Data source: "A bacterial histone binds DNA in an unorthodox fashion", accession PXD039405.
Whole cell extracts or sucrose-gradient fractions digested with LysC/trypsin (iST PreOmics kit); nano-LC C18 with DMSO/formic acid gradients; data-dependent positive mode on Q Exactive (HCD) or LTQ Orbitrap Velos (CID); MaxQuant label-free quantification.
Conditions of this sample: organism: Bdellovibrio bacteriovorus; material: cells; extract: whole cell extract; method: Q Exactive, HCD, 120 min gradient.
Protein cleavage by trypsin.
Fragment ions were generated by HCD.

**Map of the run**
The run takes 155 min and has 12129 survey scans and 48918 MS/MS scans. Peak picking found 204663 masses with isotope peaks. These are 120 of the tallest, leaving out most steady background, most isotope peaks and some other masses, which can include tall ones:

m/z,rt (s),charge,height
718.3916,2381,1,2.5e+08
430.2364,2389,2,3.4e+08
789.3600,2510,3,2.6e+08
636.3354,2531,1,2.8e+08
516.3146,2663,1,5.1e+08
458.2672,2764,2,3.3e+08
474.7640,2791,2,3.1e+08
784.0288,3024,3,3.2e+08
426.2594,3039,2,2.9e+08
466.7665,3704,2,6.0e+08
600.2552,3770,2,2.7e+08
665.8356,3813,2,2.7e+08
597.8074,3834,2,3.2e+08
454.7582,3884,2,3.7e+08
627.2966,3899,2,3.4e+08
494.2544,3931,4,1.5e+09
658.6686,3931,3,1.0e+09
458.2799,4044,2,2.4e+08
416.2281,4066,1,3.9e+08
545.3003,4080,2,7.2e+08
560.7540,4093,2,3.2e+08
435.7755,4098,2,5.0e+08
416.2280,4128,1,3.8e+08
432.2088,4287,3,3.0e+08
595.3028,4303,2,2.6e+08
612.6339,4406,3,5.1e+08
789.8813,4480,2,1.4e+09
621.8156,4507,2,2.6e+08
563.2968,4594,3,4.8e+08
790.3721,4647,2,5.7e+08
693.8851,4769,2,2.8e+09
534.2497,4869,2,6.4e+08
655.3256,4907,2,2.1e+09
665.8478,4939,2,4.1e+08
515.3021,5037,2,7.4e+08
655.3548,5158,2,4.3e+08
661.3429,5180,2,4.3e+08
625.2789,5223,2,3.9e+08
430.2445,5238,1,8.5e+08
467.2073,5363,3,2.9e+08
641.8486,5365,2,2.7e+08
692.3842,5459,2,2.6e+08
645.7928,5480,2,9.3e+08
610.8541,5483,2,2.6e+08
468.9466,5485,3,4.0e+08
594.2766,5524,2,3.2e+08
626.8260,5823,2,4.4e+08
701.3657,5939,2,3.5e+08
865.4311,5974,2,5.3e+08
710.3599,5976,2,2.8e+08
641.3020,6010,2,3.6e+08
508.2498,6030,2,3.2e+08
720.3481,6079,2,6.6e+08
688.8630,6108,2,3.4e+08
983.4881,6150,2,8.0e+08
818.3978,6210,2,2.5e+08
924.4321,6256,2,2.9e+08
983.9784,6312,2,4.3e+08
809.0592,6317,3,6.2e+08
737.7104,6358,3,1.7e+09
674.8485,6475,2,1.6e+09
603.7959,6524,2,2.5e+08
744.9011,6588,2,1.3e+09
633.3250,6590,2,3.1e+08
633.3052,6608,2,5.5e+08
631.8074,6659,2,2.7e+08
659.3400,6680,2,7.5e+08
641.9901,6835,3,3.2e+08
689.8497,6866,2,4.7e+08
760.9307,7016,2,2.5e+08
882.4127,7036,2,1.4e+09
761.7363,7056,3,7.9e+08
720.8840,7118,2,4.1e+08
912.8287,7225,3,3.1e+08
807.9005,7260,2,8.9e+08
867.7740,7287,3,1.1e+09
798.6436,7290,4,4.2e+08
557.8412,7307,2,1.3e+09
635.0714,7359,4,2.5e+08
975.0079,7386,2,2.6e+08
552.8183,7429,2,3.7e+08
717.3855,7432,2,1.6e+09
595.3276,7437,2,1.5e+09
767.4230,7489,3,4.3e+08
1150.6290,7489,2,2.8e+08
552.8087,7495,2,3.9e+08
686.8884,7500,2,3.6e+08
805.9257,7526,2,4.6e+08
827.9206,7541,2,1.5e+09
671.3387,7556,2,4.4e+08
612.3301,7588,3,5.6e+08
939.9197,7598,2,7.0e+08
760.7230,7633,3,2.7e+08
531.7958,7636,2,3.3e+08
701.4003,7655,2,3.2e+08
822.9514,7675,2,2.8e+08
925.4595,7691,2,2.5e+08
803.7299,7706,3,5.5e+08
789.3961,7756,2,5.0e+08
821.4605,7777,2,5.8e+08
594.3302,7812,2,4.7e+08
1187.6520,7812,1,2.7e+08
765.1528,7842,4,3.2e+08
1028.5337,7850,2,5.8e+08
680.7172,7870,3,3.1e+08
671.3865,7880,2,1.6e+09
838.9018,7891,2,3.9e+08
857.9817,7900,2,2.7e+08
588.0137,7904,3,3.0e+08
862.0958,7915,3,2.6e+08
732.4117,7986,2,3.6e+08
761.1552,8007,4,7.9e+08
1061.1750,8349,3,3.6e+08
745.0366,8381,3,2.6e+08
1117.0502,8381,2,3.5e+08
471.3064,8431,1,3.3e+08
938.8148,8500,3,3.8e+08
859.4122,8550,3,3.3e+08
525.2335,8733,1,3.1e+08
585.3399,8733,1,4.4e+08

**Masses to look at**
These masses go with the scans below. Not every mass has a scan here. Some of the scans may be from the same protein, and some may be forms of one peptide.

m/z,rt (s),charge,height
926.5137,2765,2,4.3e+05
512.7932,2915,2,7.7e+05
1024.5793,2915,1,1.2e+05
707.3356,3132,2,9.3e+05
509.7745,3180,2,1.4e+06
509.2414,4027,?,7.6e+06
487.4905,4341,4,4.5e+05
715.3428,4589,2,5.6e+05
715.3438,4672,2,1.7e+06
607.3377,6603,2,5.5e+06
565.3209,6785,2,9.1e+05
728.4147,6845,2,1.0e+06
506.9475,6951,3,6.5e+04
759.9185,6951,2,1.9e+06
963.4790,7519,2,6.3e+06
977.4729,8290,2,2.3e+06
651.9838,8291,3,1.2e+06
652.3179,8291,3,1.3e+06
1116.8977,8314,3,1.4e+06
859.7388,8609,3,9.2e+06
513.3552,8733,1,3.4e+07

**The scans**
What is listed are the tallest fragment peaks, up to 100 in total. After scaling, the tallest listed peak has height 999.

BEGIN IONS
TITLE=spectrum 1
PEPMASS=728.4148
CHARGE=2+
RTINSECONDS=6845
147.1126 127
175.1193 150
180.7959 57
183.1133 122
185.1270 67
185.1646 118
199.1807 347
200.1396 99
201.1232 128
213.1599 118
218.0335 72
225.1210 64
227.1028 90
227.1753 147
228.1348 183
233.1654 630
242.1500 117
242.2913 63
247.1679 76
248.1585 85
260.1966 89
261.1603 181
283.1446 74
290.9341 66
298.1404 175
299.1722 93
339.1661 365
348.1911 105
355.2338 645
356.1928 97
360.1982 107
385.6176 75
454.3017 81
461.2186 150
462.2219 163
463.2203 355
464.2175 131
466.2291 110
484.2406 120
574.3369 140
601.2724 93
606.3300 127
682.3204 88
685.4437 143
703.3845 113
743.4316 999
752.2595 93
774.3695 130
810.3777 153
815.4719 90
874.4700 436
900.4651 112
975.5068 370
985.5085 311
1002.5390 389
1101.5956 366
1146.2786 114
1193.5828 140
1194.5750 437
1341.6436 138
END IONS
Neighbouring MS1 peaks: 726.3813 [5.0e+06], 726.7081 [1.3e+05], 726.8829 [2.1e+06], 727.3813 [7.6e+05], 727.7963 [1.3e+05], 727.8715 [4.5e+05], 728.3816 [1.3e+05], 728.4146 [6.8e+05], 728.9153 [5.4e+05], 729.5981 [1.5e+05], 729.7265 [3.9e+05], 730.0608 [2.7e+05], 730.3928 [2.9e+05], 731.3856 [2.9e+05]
Proposed peptide: LLQVQMPEASVLK
Match confidence: very high
Source protein: Uncharacterized protein (Bd3850, Q6MGS2)
Peak identities:
y1+ 147.1126
a2+ 199.1807
b2+ 227.1753
y2+ 260.1966
PEA internal 298.1404
b3+ 355.2338
QVQ internal 356.1928
b4+ 454.3017
PEASV internal 484.2406
y11-H2O++ 606.3300
y7+ 743.4316
y8+ 874.4700
y9-NH3+ 985.5085
y10+ 1101.5956

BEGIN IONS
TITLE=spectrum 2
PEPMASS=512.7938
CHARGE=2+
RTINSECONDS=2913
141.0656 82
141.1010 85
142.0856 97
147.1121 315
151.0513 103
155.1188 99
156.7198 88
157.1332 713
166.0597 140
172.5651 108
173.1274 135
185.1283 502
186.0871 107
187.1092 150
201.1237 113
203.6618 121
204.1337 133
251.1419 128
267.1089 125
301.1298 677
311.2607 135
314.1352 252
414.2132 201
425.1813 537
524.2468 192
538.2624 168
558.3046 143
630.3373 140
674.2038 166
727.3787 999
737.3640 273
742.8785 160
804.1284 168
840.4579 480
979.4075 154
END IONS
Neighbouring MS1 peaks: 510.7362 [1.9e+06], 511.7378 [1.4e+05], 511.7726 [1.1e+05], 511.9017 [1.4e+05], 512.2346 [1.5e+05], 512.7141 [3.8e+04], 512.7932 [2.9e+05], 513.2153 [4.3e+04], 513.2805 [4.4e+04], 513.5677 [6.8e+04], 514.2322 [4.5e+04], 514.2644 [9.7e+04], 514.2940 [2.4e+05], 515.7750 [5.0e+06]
Proposed peptide: ALISAHEVGK
Match confidence: high
Source protein: Uncharacterized protein (Bd3850, Q6MGS2)
Peak identities:
y1+ 147.1121
a2+ 157.1332
IS-CO internal 173.1274
b2+ 185.1283
y2-NH3+ 187.1092
IS internal 201.1237
y2+ 204.1337
HE internal 267.1089
y7+ 727.3787
y8+ 840.4579

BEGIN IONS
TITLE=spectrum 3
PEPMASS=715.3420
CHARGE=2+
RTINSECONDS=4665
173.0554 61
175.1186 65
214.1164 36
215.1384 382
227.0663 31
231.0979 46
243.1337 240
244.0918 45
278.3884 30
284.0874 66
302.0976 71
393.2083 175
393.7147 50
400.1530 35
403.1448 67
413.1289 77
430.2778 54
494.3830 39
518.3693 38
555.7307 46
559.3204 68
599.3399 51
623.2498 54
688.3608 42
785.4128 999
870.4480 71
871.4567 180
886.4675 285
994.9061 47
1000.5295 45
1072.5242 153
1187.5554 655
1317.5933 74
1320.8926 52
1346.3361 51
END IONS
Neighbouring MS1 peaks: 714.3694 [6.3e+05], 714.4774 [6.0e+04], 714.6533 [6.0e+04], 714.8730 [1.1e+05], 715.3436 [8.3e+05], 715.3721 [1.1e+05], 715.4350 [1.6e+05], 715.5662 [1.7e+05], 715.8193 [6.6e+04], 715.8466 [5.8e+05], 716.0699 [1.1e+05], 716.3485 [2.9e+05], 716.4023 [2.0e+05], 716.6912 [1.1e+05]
Proposed peptide: LEDMAAAYTAFAR
Match confidence: low
Source protein: Penicillin-binding protein 1C (pbpC, P76577, Escherichia coli), if the peptide is right
Peak identities:
y1+ 175.1186
AAA internal 214.1164
a2+ 215.1384
b2+ 243.1337
y8+ 870.4480
y10+ 1072.5242
y11+ 1187.5554

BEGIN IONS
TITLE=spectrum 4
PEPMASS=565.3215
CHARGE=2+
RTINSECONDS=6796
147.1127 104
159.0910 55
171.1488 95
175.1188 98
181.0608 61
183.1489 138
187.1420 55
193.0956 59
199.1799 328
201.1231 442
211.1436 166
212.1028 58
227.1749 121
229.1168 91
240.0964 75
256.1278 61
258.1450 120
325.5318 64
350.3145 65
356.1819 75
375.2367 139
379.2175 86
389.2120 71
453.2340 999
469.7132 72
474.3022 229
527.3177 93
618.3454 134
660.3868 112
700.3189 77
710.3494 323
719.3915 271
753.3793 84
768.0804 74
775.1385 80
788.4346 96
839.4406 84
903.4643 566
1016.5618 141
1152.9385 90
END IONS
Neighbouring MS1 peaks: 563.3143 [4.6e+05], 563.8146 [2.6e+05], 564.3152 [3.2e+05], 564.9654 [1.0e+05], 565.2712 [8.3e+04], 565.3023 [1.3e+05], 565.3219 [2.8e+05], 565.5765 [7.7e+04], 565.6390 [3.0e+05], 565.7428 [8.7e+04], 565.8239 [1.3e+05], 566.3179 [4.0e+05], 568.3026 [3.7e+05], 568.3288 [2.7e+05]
Proposed peptide: unassigned

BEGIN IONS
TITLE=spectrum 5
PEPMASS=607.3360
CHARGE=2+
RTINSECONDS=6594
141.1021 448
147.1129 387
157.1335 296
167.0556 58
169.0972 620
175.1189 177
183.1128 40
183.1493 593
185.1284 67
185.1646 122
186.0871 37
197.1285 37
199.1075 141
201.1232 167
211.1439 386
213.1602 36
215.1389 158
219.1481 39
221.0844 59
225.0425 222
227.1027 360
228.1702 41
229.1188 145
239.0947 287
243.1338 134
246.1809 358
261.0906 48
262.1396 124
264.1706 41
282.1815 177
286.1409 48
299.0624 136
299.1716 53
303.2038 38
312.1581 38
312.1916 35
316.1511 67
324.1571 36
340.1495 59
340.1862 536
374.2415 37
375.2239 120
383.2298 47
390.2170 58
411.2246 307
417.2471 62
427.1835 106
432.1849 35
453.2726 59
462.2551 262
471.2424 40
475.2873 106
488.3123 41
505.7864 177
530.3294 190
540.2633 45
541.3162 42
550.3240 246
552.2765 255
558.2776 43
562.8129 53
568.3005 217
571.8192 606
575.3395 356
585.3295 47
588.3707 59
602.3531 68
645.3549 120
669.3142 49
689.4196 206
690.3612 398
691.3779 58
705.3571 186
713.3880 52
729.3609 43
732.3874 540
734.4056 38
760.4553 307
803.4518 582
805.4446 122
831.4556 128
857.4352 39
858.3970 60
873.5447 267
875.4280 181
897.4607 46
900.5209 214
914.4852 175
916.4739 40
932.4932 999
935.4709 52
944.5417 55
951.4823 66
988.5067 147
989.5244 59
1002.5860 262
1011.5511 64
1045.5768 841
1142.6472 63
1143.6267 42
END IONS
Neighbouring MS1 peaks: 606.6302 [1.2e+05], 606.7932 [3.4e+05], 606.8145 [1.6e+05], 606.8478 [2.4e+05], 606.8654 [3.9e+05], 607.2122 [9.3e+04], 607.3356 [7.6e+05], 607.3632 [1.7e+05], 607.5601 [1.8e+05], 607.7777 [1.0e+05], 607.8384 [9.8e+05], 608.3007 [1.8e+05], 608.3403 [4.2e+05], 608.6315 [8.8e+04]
Proposed peptide: APLELDLSEVK
Match confidence: very high
Source protein: Uncharacterized protein (Bd0406, Q6MQQ4)
Peak identities:
a2+ 141.1021
y1+ 147.1129
b2+ 169.0972
LS-H2O internal 183.1128
PL-CO internal 183.1493
LS internal 201.1232
PL internal 211.1439
LE-CO internal 215.1389
y2-H2O+ 228.1702
LD internal 229.1188
LE internal 243.1338
y2+ 246.1809
b3-H2O+ 264.1706
b3+ 282.1815
DLS internal 316.1511
PLE internal 340.1862
y3+ 375.2239
a4+ 383.2298
b4+ 411.2246
PLEL internal 453.2726
y4+ 462.2551
LELD internal 471.2424
y10-H2O++ 562.8129
PLELD internal 568.3005
y10++ 571.8192
y5+ 575.3395
y6+ 690.3612
b7-H2O+ 734.4056
y7+ 803.4518
y8-H2O+ 914.4852
y8+ 932.4932
y9+ 1045.5768
Another precursor seems to contribute: ALEHTPPELVSDIIER/3 at m/z 606.99, with y1+ 175.1189, b2+ 185.1284, y3+ 417.2471, y4+ 530.3294, b5+ 552.2765, y5+ 645.3549, y6+ 732.3874, y7+ 831.4556, b8+ 875.4280, y8+ 944.5417, b9+ 988.5067

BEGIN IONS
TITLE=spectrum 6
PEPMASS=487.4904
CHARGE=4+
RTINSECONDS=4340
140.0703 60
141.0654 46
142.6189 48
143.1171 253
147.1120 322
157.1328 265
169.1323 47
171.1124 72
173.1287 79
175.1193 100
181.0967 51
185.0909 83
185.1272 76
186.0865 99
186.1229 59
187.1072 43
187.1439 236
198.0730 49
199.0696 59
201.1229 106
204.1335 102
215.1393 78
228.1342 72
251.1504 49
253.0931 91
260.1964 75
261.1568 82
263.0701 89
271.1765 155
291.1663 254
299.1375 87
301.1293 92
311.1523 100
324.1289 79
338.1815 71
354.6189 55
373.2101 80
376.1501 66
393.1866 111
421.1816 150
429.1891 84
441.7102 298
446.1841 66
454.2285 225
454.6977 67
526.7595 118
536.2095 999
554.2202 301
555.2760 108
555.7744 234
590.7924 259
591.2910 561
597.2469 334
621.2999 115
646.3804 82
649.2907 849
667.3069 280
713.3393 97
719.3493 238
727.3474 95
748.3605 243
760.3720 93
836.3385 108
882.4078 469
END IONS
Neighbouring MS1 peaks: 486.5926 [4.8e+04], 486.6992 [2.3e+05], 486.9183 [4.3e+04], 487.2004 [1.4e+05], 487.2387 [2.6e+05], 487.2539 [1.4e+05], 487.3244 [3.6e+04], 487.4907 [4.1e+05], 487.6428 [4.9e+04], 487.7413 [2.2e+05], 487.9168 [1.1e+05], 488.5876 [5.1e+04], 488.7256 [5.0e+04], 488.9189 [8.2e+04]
Proposed peptide: ETAHDIVAGGIYQHYSGK via the M+1 peak
Match confidence: very high
Source protein: DUF1653 domain-containing protein (Bd0572, Q6MQA6)
Peak identities:
VA-CO internal 143.1171
y1+ 147.1120
VA internal 171.1124
AGG internal 186.0865
y2-H2O+ 186.1229
y2-NH3+ 187.1072
y2+ 204.1335
VAG internal 228.1342
HD internal 253.0931
y3+ 291.1663
HY internal 301.1293
AHD internal 324.1289
b4-H2O+ 421.1816
YQH internal 429.1891
y7++ 441.7102
y4+ 454.2285
y9++ 526.7595
b5-H2O+ 536.2095
b5+ 554.2202
y10++ 555.2760
y10++ isotope 555.7744
y11++ 590.7924
y5+ 591.2910
b6-H2O+ 649.2907
b6+ 667.3069
y6+ 719.3493
b7-H2O+ 748.3605
y7+ 882.4078

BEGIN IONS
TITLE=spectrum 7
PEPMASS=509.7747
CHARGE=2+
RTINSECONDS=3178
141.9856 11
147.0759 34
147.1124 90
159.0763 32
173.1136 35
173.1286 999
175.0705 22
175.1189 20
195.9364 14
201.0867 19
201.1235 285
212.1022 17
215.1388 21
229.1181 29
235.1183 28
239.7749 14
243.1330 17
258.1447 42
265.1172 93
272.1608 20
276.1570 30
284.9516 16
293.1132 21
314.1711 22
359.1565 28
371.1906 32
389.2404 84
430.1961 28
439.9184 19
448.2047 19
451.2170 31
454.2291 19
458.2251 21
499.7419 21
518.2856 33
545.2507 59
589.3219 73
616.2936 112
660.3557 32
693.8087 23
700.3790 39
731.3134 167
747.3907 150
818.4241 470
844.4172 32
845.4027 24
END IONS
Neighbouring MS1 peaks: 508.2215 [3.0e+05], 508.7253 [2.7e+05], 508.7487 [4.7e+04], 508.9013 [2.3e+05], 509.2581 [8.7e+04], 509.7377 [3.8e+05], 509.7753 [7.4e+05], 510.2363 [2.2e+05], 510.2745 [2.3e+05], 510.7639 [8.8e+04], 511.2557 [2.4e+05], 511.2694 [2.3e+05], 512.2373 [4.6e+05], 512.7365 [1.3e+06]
Proposed peptide: TVASAAELEK
Match confidence: very high
Source protein: Uncharacterized protein (Bd3850, Q6MGS2)
Peak identities:
y1+ 147.1124
AS internal 159.0763
a2+ 173.1286
AE internal 201.0867
b2+ 201.1235
EL-CO internal 215.1388
EL internal 243.1330
y2-H2O+ 258.1447
b3+ 272.1608
y2+ 276.1570
AEL internal 314.1711
SAAE internal 359.1565
y3+ 389.2404
y4+ 518.2856
y5+ 589.3219
y6+ 660.3557
y7+ 747.3907
y8+ 818.4241

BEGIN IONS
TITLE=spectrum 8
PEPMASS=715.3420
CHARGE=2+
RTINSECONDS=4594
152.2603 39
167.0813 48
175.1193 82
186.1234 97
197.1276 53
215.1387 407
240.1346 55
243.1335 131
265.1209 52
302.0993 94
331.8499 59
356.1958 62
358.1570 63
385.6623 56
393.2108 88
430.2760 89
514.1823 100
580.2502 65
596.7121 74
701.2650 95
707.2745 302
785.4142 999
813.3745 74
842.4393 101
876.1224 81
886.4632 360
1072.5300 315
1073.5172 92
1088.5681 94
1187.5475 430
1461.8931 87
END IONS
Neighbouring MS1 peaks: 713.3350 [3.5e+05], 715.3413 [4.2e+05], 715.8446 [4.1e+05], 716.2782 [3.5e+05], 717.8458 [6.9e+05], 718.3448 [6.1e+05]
Proposed peptide: LEDMAAAYTAFAR
Match confidence: low
Source protein: Penicillin-binding protein 1C (pbpC, P76577, Escherichia coli), if the peptide is right
Peak identities:
y1+ 175.1193
a2+ 215.1387
b2+ 243.1335
b3+ 358.1570
y10+ 1072.5300
y11+ 1187.5475

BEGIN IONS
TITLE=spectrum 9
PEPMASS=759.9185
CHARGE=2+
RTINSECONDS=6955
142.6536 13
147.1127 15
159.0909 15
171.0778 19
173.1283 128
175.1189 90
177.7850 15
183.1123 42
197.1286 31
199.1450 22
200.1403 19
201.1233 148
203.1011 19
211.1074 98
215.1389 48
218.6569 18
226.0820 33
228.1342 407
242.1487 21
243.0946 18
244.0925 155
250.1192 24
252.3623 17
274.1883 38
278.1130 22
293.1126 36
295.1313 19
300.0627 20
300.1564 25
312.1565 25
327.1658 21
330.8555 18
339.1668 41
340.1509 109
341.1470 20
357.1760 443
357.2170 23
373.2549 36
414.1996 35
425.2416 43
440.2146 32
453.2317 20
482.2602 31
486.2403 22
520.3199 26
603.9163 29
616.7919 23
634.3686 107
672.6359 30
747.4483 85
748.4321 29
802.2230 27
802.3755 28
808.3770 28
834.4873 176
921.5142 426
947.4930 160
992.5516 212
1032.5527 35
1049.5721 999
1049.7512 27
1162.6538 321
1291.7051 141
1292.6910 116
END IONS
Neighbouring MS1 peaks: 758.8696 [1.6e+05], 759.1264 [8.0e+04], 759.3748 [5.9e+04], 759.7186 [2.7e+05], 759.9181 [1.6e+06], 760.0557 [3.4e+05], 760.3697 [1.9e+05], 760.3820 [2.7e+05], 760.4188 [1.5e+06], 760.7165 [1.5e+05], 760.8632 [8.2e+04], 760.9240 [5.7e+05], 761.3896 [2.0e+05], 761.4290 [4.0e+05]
Proposed peptide: LNELGASSINFVVR
Match confidence: very high
Source protein: Small-conductance mechanosensitive channel (mscS, P0C0S2, Escherichia coli)
Peak identities:
SI-CO internal 173.1283
y1+ 175.1189
SI-H2O internal 183.1123
VV internal 199.1450
a2+ 200.1403
SI internal 201.1233
b2-NH3+ 211.1074
NE-H2O internal 226.0820
b2+ 228.1342
LGA internal 242.1487
NE internal 244.0925
y2+ 274.1883
ELG internal 300.1564
b3-H2O+ 339.1668
b3-NH3+ 340.1509
b3+ 357.1760
y3+ 373.2549
NELG internal 414.1996
b4-NH3+ 453.2317
y4+ 520.3199
y5+ 634.3686
y6+ 747.4483
y7+ 834.4873
y8+ 921.5142
y9+ 992.5516
y10-NH3+ 1032.5527
y10+ 1049.5721
y11+ 1162.6538
y12+ 1291.7051

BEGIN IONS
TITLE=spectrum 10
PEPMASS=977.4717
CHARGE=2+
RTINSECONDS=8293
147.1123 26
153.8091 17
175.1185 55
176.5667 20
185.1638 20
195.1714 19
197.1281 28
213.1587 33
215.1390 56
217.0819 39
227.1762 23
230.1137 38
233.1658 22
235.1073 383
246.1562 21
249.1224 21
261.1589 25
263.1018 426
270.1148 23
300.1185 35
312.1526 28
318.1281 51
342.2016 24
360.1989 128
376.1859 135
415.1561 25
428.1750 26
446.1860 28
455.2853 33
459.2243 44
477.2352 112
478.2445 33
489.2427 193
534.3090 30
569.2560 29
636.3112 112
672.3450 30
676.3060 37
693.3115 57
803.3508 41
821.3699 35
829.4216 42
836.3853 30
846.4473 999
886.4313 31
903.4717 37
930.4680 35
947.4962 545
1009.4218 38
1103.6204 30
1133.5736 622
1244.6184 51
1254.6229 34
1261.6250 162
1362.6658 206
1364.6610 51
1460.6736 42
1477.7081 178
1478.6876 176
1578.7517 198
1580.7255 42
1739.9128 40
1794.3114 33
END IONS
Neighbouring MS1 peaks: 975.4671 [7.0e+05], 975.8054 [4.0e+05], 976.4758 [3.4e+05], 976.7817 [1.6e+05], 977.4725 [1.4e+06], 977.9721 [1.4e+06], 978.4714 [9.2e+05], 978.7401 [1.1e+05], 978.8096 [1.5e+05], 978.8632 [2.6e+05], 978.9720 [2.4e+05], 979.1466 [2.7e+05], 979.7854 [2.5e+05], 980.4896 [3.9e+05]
Proposed peptide: DFLTDTQWTPLFENAR
Match confidence: very high
Source protein: Phosphate transport system permease protein (pstC, Q6MMH2)
Peak identities:
y1+ 175.1185
LT-H2O internal 197.1281
LT internal 215.1390
TD internal 217.0819
TQ internal 230.1137
FL-CO internal 233.1658
a2+ 235.1073
y2+ 246.1562
FL internal 261.1589
b2+ 263.1018
TDT-H2O internal 300.1185
TDT internal 318.1281
y3+ 360.1989
b3+ 376.1859
TDTQ internal 446.1860
b4-H2O+ 459.2243
b4+ 477.2352
y4+ 489.2427
y5+ 636.3112
b6+ 693.3115
b7-H2O+ 803.3508
b7+ 821.3699
y7-NH3+ 829.4216
y7+ 846.4473
y8-NH3+ 930.4680
y8+ 947.4962
y9+ 1133.5736
y10-NH3+ 1244.6184
y10+ 1261.6250
y11+ 1362.6658
y12-NH3+ 1460.6736
y12+ 1477.7081
y13+ 1578.7517

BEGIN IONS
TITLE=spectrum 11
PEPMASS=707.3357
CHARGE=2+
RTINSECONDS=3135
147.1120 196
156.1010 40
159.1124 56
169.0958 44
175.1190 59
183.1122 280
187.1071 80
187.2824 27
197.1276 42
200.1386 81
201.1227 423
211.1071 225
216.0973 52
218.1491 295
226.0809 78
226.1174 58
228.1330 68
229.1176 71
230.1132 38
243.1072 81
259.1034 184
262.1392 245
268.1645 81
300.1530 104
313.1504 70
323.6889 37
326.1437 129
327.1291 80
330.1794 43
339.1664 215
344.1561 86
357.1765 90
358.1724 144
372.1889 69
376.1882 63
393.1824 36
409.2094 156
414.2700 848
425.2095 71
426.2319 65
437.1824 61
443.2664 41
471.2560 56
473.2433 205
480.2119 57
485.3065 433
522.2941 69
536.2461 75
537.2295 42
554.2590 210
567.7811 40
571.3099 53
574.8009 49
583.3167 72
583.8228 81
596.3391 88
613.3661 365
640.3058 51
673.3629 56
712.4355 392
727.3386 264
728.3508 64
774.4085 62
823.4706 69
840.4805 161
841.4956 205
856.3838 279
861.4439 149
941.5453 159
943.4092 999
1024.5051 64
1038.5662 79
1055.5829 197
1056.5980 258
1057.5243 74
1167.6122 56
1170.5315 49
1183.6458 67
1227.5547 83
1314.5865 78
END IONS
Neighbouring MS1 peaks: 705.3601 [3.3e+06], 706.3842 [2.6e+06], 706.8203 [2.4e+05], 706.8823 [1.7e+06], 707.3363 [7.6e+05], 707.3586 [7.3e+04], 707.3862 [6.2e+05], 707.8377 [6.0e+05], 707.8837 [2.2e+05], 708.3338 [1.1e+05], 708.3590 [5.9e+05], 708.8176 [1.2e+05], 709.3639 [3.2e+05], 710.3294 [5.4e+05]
Proposed peptide: VSGNISESTNSYR
Match confidence: very high
Source protein: Uncharacterized protein (Bd3850, Q6MGS2)
Peak identities:
a2+ 159.1124
b2-H2O+ 169.0958
y1+ 175.1190
b2+ 187.1071
b3-H2O+ 226.1174
SGN internal 259.1034
a4+ 330.1794
b4+ 358.1724
SGNI internal 372.1889
y3+ 425.2095
b5+ 471.2560
y5+ 640.3058
y6+ 727.3386
y7+ 856.3838
y8+ 943.4092
y10+ 1170.5315
y11+ 1227.5547
y12+ 1314.5865

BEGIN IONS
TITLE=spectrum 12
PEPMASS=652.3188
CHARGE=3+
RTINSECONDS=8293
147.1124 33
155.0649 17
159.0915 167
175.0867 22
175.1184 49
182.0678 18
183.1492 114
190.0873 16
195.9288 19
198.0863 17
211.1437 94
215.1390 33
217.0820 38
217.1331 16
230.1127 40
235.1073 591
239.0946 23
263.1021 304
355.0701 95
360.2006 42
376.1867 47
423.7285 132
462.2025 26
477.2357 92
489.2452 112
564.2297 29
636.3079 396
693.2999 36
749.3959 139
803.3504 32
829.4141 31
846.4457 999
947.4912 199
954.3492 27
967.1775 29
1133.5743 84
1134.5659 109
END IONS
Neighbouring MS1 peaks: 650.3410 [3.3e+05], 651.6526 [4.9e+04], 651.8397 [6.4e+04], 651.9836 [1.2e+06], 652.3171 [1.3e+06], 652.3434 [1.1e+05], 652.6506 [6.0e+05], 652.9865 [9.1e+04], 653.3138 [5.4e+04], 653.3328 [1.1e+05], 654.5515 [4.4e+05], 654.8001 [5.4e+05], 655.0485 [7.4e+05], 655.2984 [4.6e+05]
Proposed peptide: DFLTDTQWTPLFENAR via the M+1 peak
Match confidence: very high
Source protein: Phosphate transport system permease protein (pstC, Q6MMH2)
Peak identities:
W immonium 159.0915
y1+ 175.1184
PL-CO internal 183.1492
PL internal 211.1437
LT internal 215.1390
TD internal 217.0820
TQ internal 230.1127
a2+ 235.1073
b2+ 263.1021
y3+ 360.2006
b3+ 376.1867
y7++ 423.7285
b4+ 477.2357
y4+ 489.2452
y5+ 636.3079
b6+ 693.2999
y6+ 749.3959
b7-H2O+ 803.3504
y7-NH3+ 829.4141
y7+ 846.4457
y8+ 947.4912
y9+ 1133.5743

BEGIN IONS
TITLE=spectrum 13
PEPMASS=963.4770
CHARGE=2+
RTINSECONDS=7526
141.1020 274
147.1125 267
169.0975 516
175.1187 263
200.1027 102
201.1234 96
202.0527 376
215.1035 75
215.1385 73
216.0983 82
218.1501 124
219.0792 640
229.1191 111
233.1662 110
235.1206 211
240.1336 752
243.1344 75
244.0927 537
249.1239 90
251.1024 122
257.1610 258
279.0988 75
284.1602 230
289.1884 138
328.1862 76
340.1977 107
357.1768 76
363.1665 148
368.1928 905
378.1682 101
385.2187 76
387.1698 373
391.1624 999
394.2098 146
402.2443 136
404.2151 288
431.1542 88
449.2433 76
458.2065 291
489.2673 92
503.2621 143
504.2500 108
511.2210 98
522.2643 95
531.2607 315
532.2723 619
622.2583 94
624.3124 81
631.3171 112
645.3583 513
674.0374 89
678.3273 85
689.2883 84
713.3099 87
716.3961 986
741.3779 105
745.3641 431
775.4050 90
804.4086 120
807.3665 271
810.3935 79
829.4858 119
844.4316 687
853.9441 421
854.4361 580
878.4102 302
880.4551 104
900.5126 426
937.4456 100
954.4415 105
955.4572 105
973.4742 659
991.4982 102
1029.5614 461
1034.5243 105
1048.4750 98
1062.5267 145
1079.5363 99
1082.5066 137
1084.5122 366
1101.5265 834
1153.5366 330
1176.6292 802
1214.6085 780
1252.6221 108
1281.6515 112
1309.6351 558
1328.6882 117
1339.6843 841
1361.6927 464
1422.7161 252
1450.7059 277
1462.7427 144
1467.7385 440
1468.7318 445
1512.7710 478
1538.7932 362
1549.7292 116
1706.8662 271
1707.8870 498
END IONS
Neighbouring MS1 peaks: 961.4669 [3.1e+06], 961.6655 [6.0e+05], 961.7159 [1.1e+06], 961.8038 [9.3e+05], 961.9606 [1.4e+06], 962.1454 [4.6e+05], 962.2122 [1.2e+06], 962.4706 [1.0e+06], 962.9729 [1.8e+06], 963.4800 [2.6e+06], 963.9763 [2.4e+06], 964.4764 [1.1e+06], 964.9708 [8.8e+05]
Proposed peptide: NEFIIGVAYDSDIDQVK
Match confidence: high
Source protein: Small-conductance mechanosensitive channel (mscS, P0C0S2, Escherichia coli)
Peak identities:
y1+ 147.1125
a2+ 216.0983
b2+ 244.0927
a3+ 363.1665
b3+ 391.1624
y4+ 489.2673
b4+ 504.2500
y7+ 804.4086
y9+ 1082.5066
y10+ 1153.5366
y11+ 1252.6221
y12+ 1309.6351
y13+ 1422.7161

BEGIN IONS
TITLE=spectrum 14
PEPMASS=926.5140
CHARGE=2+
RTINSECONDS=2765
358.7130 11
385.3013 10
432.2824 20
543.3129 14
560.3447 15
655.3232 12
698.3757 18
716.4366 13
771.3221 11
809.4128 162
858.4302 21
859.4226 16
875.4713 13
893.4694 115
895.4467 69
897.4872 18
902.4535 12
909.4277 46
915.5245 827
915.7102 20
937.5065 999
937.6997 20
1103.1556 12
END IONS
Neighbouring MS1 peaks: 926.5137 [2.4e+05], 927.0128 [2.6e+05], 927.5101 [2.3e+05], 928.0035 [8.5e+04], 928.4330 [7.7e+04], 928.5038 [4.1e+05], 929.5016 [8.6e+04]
Proposed peptide: none found

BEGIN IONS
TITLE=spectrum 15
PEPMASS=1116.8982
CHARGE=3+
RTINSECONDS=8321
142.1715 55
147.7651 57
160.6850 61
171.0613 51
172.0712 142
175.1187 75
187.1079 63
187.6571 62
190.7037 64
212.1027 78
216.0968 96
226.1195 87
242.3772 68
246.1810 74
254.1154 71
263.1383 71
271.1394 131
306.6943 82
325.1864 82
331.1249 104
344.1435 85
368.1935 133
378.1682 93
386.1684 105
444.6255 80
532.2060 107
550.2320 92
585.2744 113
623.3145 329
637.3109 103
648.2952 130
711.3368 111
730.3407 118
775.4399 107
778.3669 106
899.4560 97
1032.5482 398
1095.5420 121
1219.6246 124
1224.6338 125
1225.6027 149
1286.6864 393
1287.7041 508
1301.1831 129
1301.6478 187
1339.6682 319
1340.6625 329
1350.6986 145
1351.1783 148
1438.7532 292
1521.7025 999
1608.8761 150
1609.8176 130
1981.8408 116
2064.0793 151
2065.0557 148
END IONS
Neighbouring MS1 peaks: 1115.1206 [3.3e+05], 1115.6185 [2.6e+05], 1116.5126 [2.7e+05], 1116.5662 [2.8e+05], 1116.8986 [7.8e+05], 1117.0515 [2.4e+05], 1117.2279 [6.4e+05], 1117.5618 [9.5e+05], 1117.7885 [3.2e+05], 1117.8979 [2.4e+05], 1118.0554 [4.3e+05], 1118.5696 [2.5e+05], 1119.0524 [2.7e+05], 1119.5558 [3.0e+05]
Proposed peptide: NGVDYVVYMGSVPEMLGHLPVTDVGPFEVVK via the M+1 peak
Match confidence: high
Source protein: Uncharacterized protein (Bd0406, Q6MQQ4)
Peak identities:
b2+ 172.0712
y2+ 246.1810
b3-NH3+ 254.1154
b3+ 271.1394
VDY internal 378.1682
b4+ 386.1684
b5-NH3+ 532.2060
b6+ 648.2952
b7-NH3+ 730.3407
y7+ 775.4399
y19++ 1032.5482
y23++ 1219.6246
y12+ 1286.6864
y24++ 1301.1831
y25++ 1350.6986
y19+ 2064.0793

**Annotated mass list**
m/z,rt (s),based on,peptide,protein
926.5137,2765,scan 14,unassigned,-
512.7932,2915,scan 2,ALISAHEVGK,Uncharacterized protein (Q6MGS2)
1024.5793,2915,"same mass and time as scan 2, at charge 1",ALISAHEVGK,Uncharacterized protein (Q6MGS2)
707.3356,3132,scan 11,VSGNISESTNSYR,Uncharacterized protein (Q6MGS2)
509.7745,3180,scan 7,TVASAAELEK,Uncharacterized protein (Q6MGS2)
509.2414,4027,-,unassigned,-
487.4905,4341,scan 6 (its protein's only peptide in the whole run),ETAHDIVAGGIYQHYSGK via the M+1 peak,DUF1653 domain-containing protein (Q6MQA6) (rests on one peptide)
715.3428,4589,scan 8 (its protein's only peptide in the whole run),LEDMAAAYTAFAR (uncertain),"pbpC, if the peptide is right (rests on one peptide)"
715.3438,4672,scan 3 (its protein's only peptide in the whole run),LEDMAAAYTAFAR (uncertain),"pbpC, if the peptide is right (rests on one peptide)"
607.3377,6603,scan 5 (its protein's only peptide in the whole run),APLELDLSEVK,Uncharacterized protein (Q6MQQ4) (rests on one peptide)
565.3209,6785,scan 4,unassigned,-
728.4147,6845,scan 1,LLQVQMPEASVLK,Uncharacterized protein (Q6MGS2)
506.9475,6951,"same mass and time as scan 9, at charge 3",LNELGASSINFVVR,mscS
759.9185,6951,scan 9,LNELGASSINFVVR,mscS
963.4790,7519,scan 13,NEFIIGVAYDSDIDQVK,mscS
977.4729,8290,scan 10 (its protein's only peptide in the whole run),DFLTDTQWTPLFENAR,pstC (rests on one peptide)
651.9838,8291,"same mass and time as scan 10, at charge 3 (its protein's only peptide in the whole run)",DFLTDTQWTPLFENAR,pstC (rests on one peptide)
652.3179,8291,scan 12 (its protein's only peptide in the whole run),DFLTDTQWTPLFENAR via the M+1 peak,pstC (rests on one peptide)
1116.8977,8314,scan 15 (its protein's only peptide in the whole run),NGVDYVVYMGSVPEMLGHLPVTDVGPFEVVK via the M+1 peak,Uncharacterized protein (Q6MQQ4) (rests on one peptide)
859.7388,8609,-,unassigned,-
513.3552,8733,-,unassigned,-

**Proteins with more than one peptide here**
- Scans 1, 2, 7 and 11: 4 peptides of Uncharacterized protein (Bd3850, Q6MGS2). These scans cover residues 177-189, 318-327, 355-364 and 429-441 of its 557 residues.
- Scans 5 and 15: 2 peptides of Uncharacterized protein (Bd0406, Q6MQQ4). These scans cover residues 34-44 and 60-90 of its 125 residues.
- Scans 9 and 13: 2 peptides of Small-conductance mechanosensitive channel (mscS, P0C0S2, Escherichia coli). These scans cover residues 186-202 and 225-238 of its 286 residues.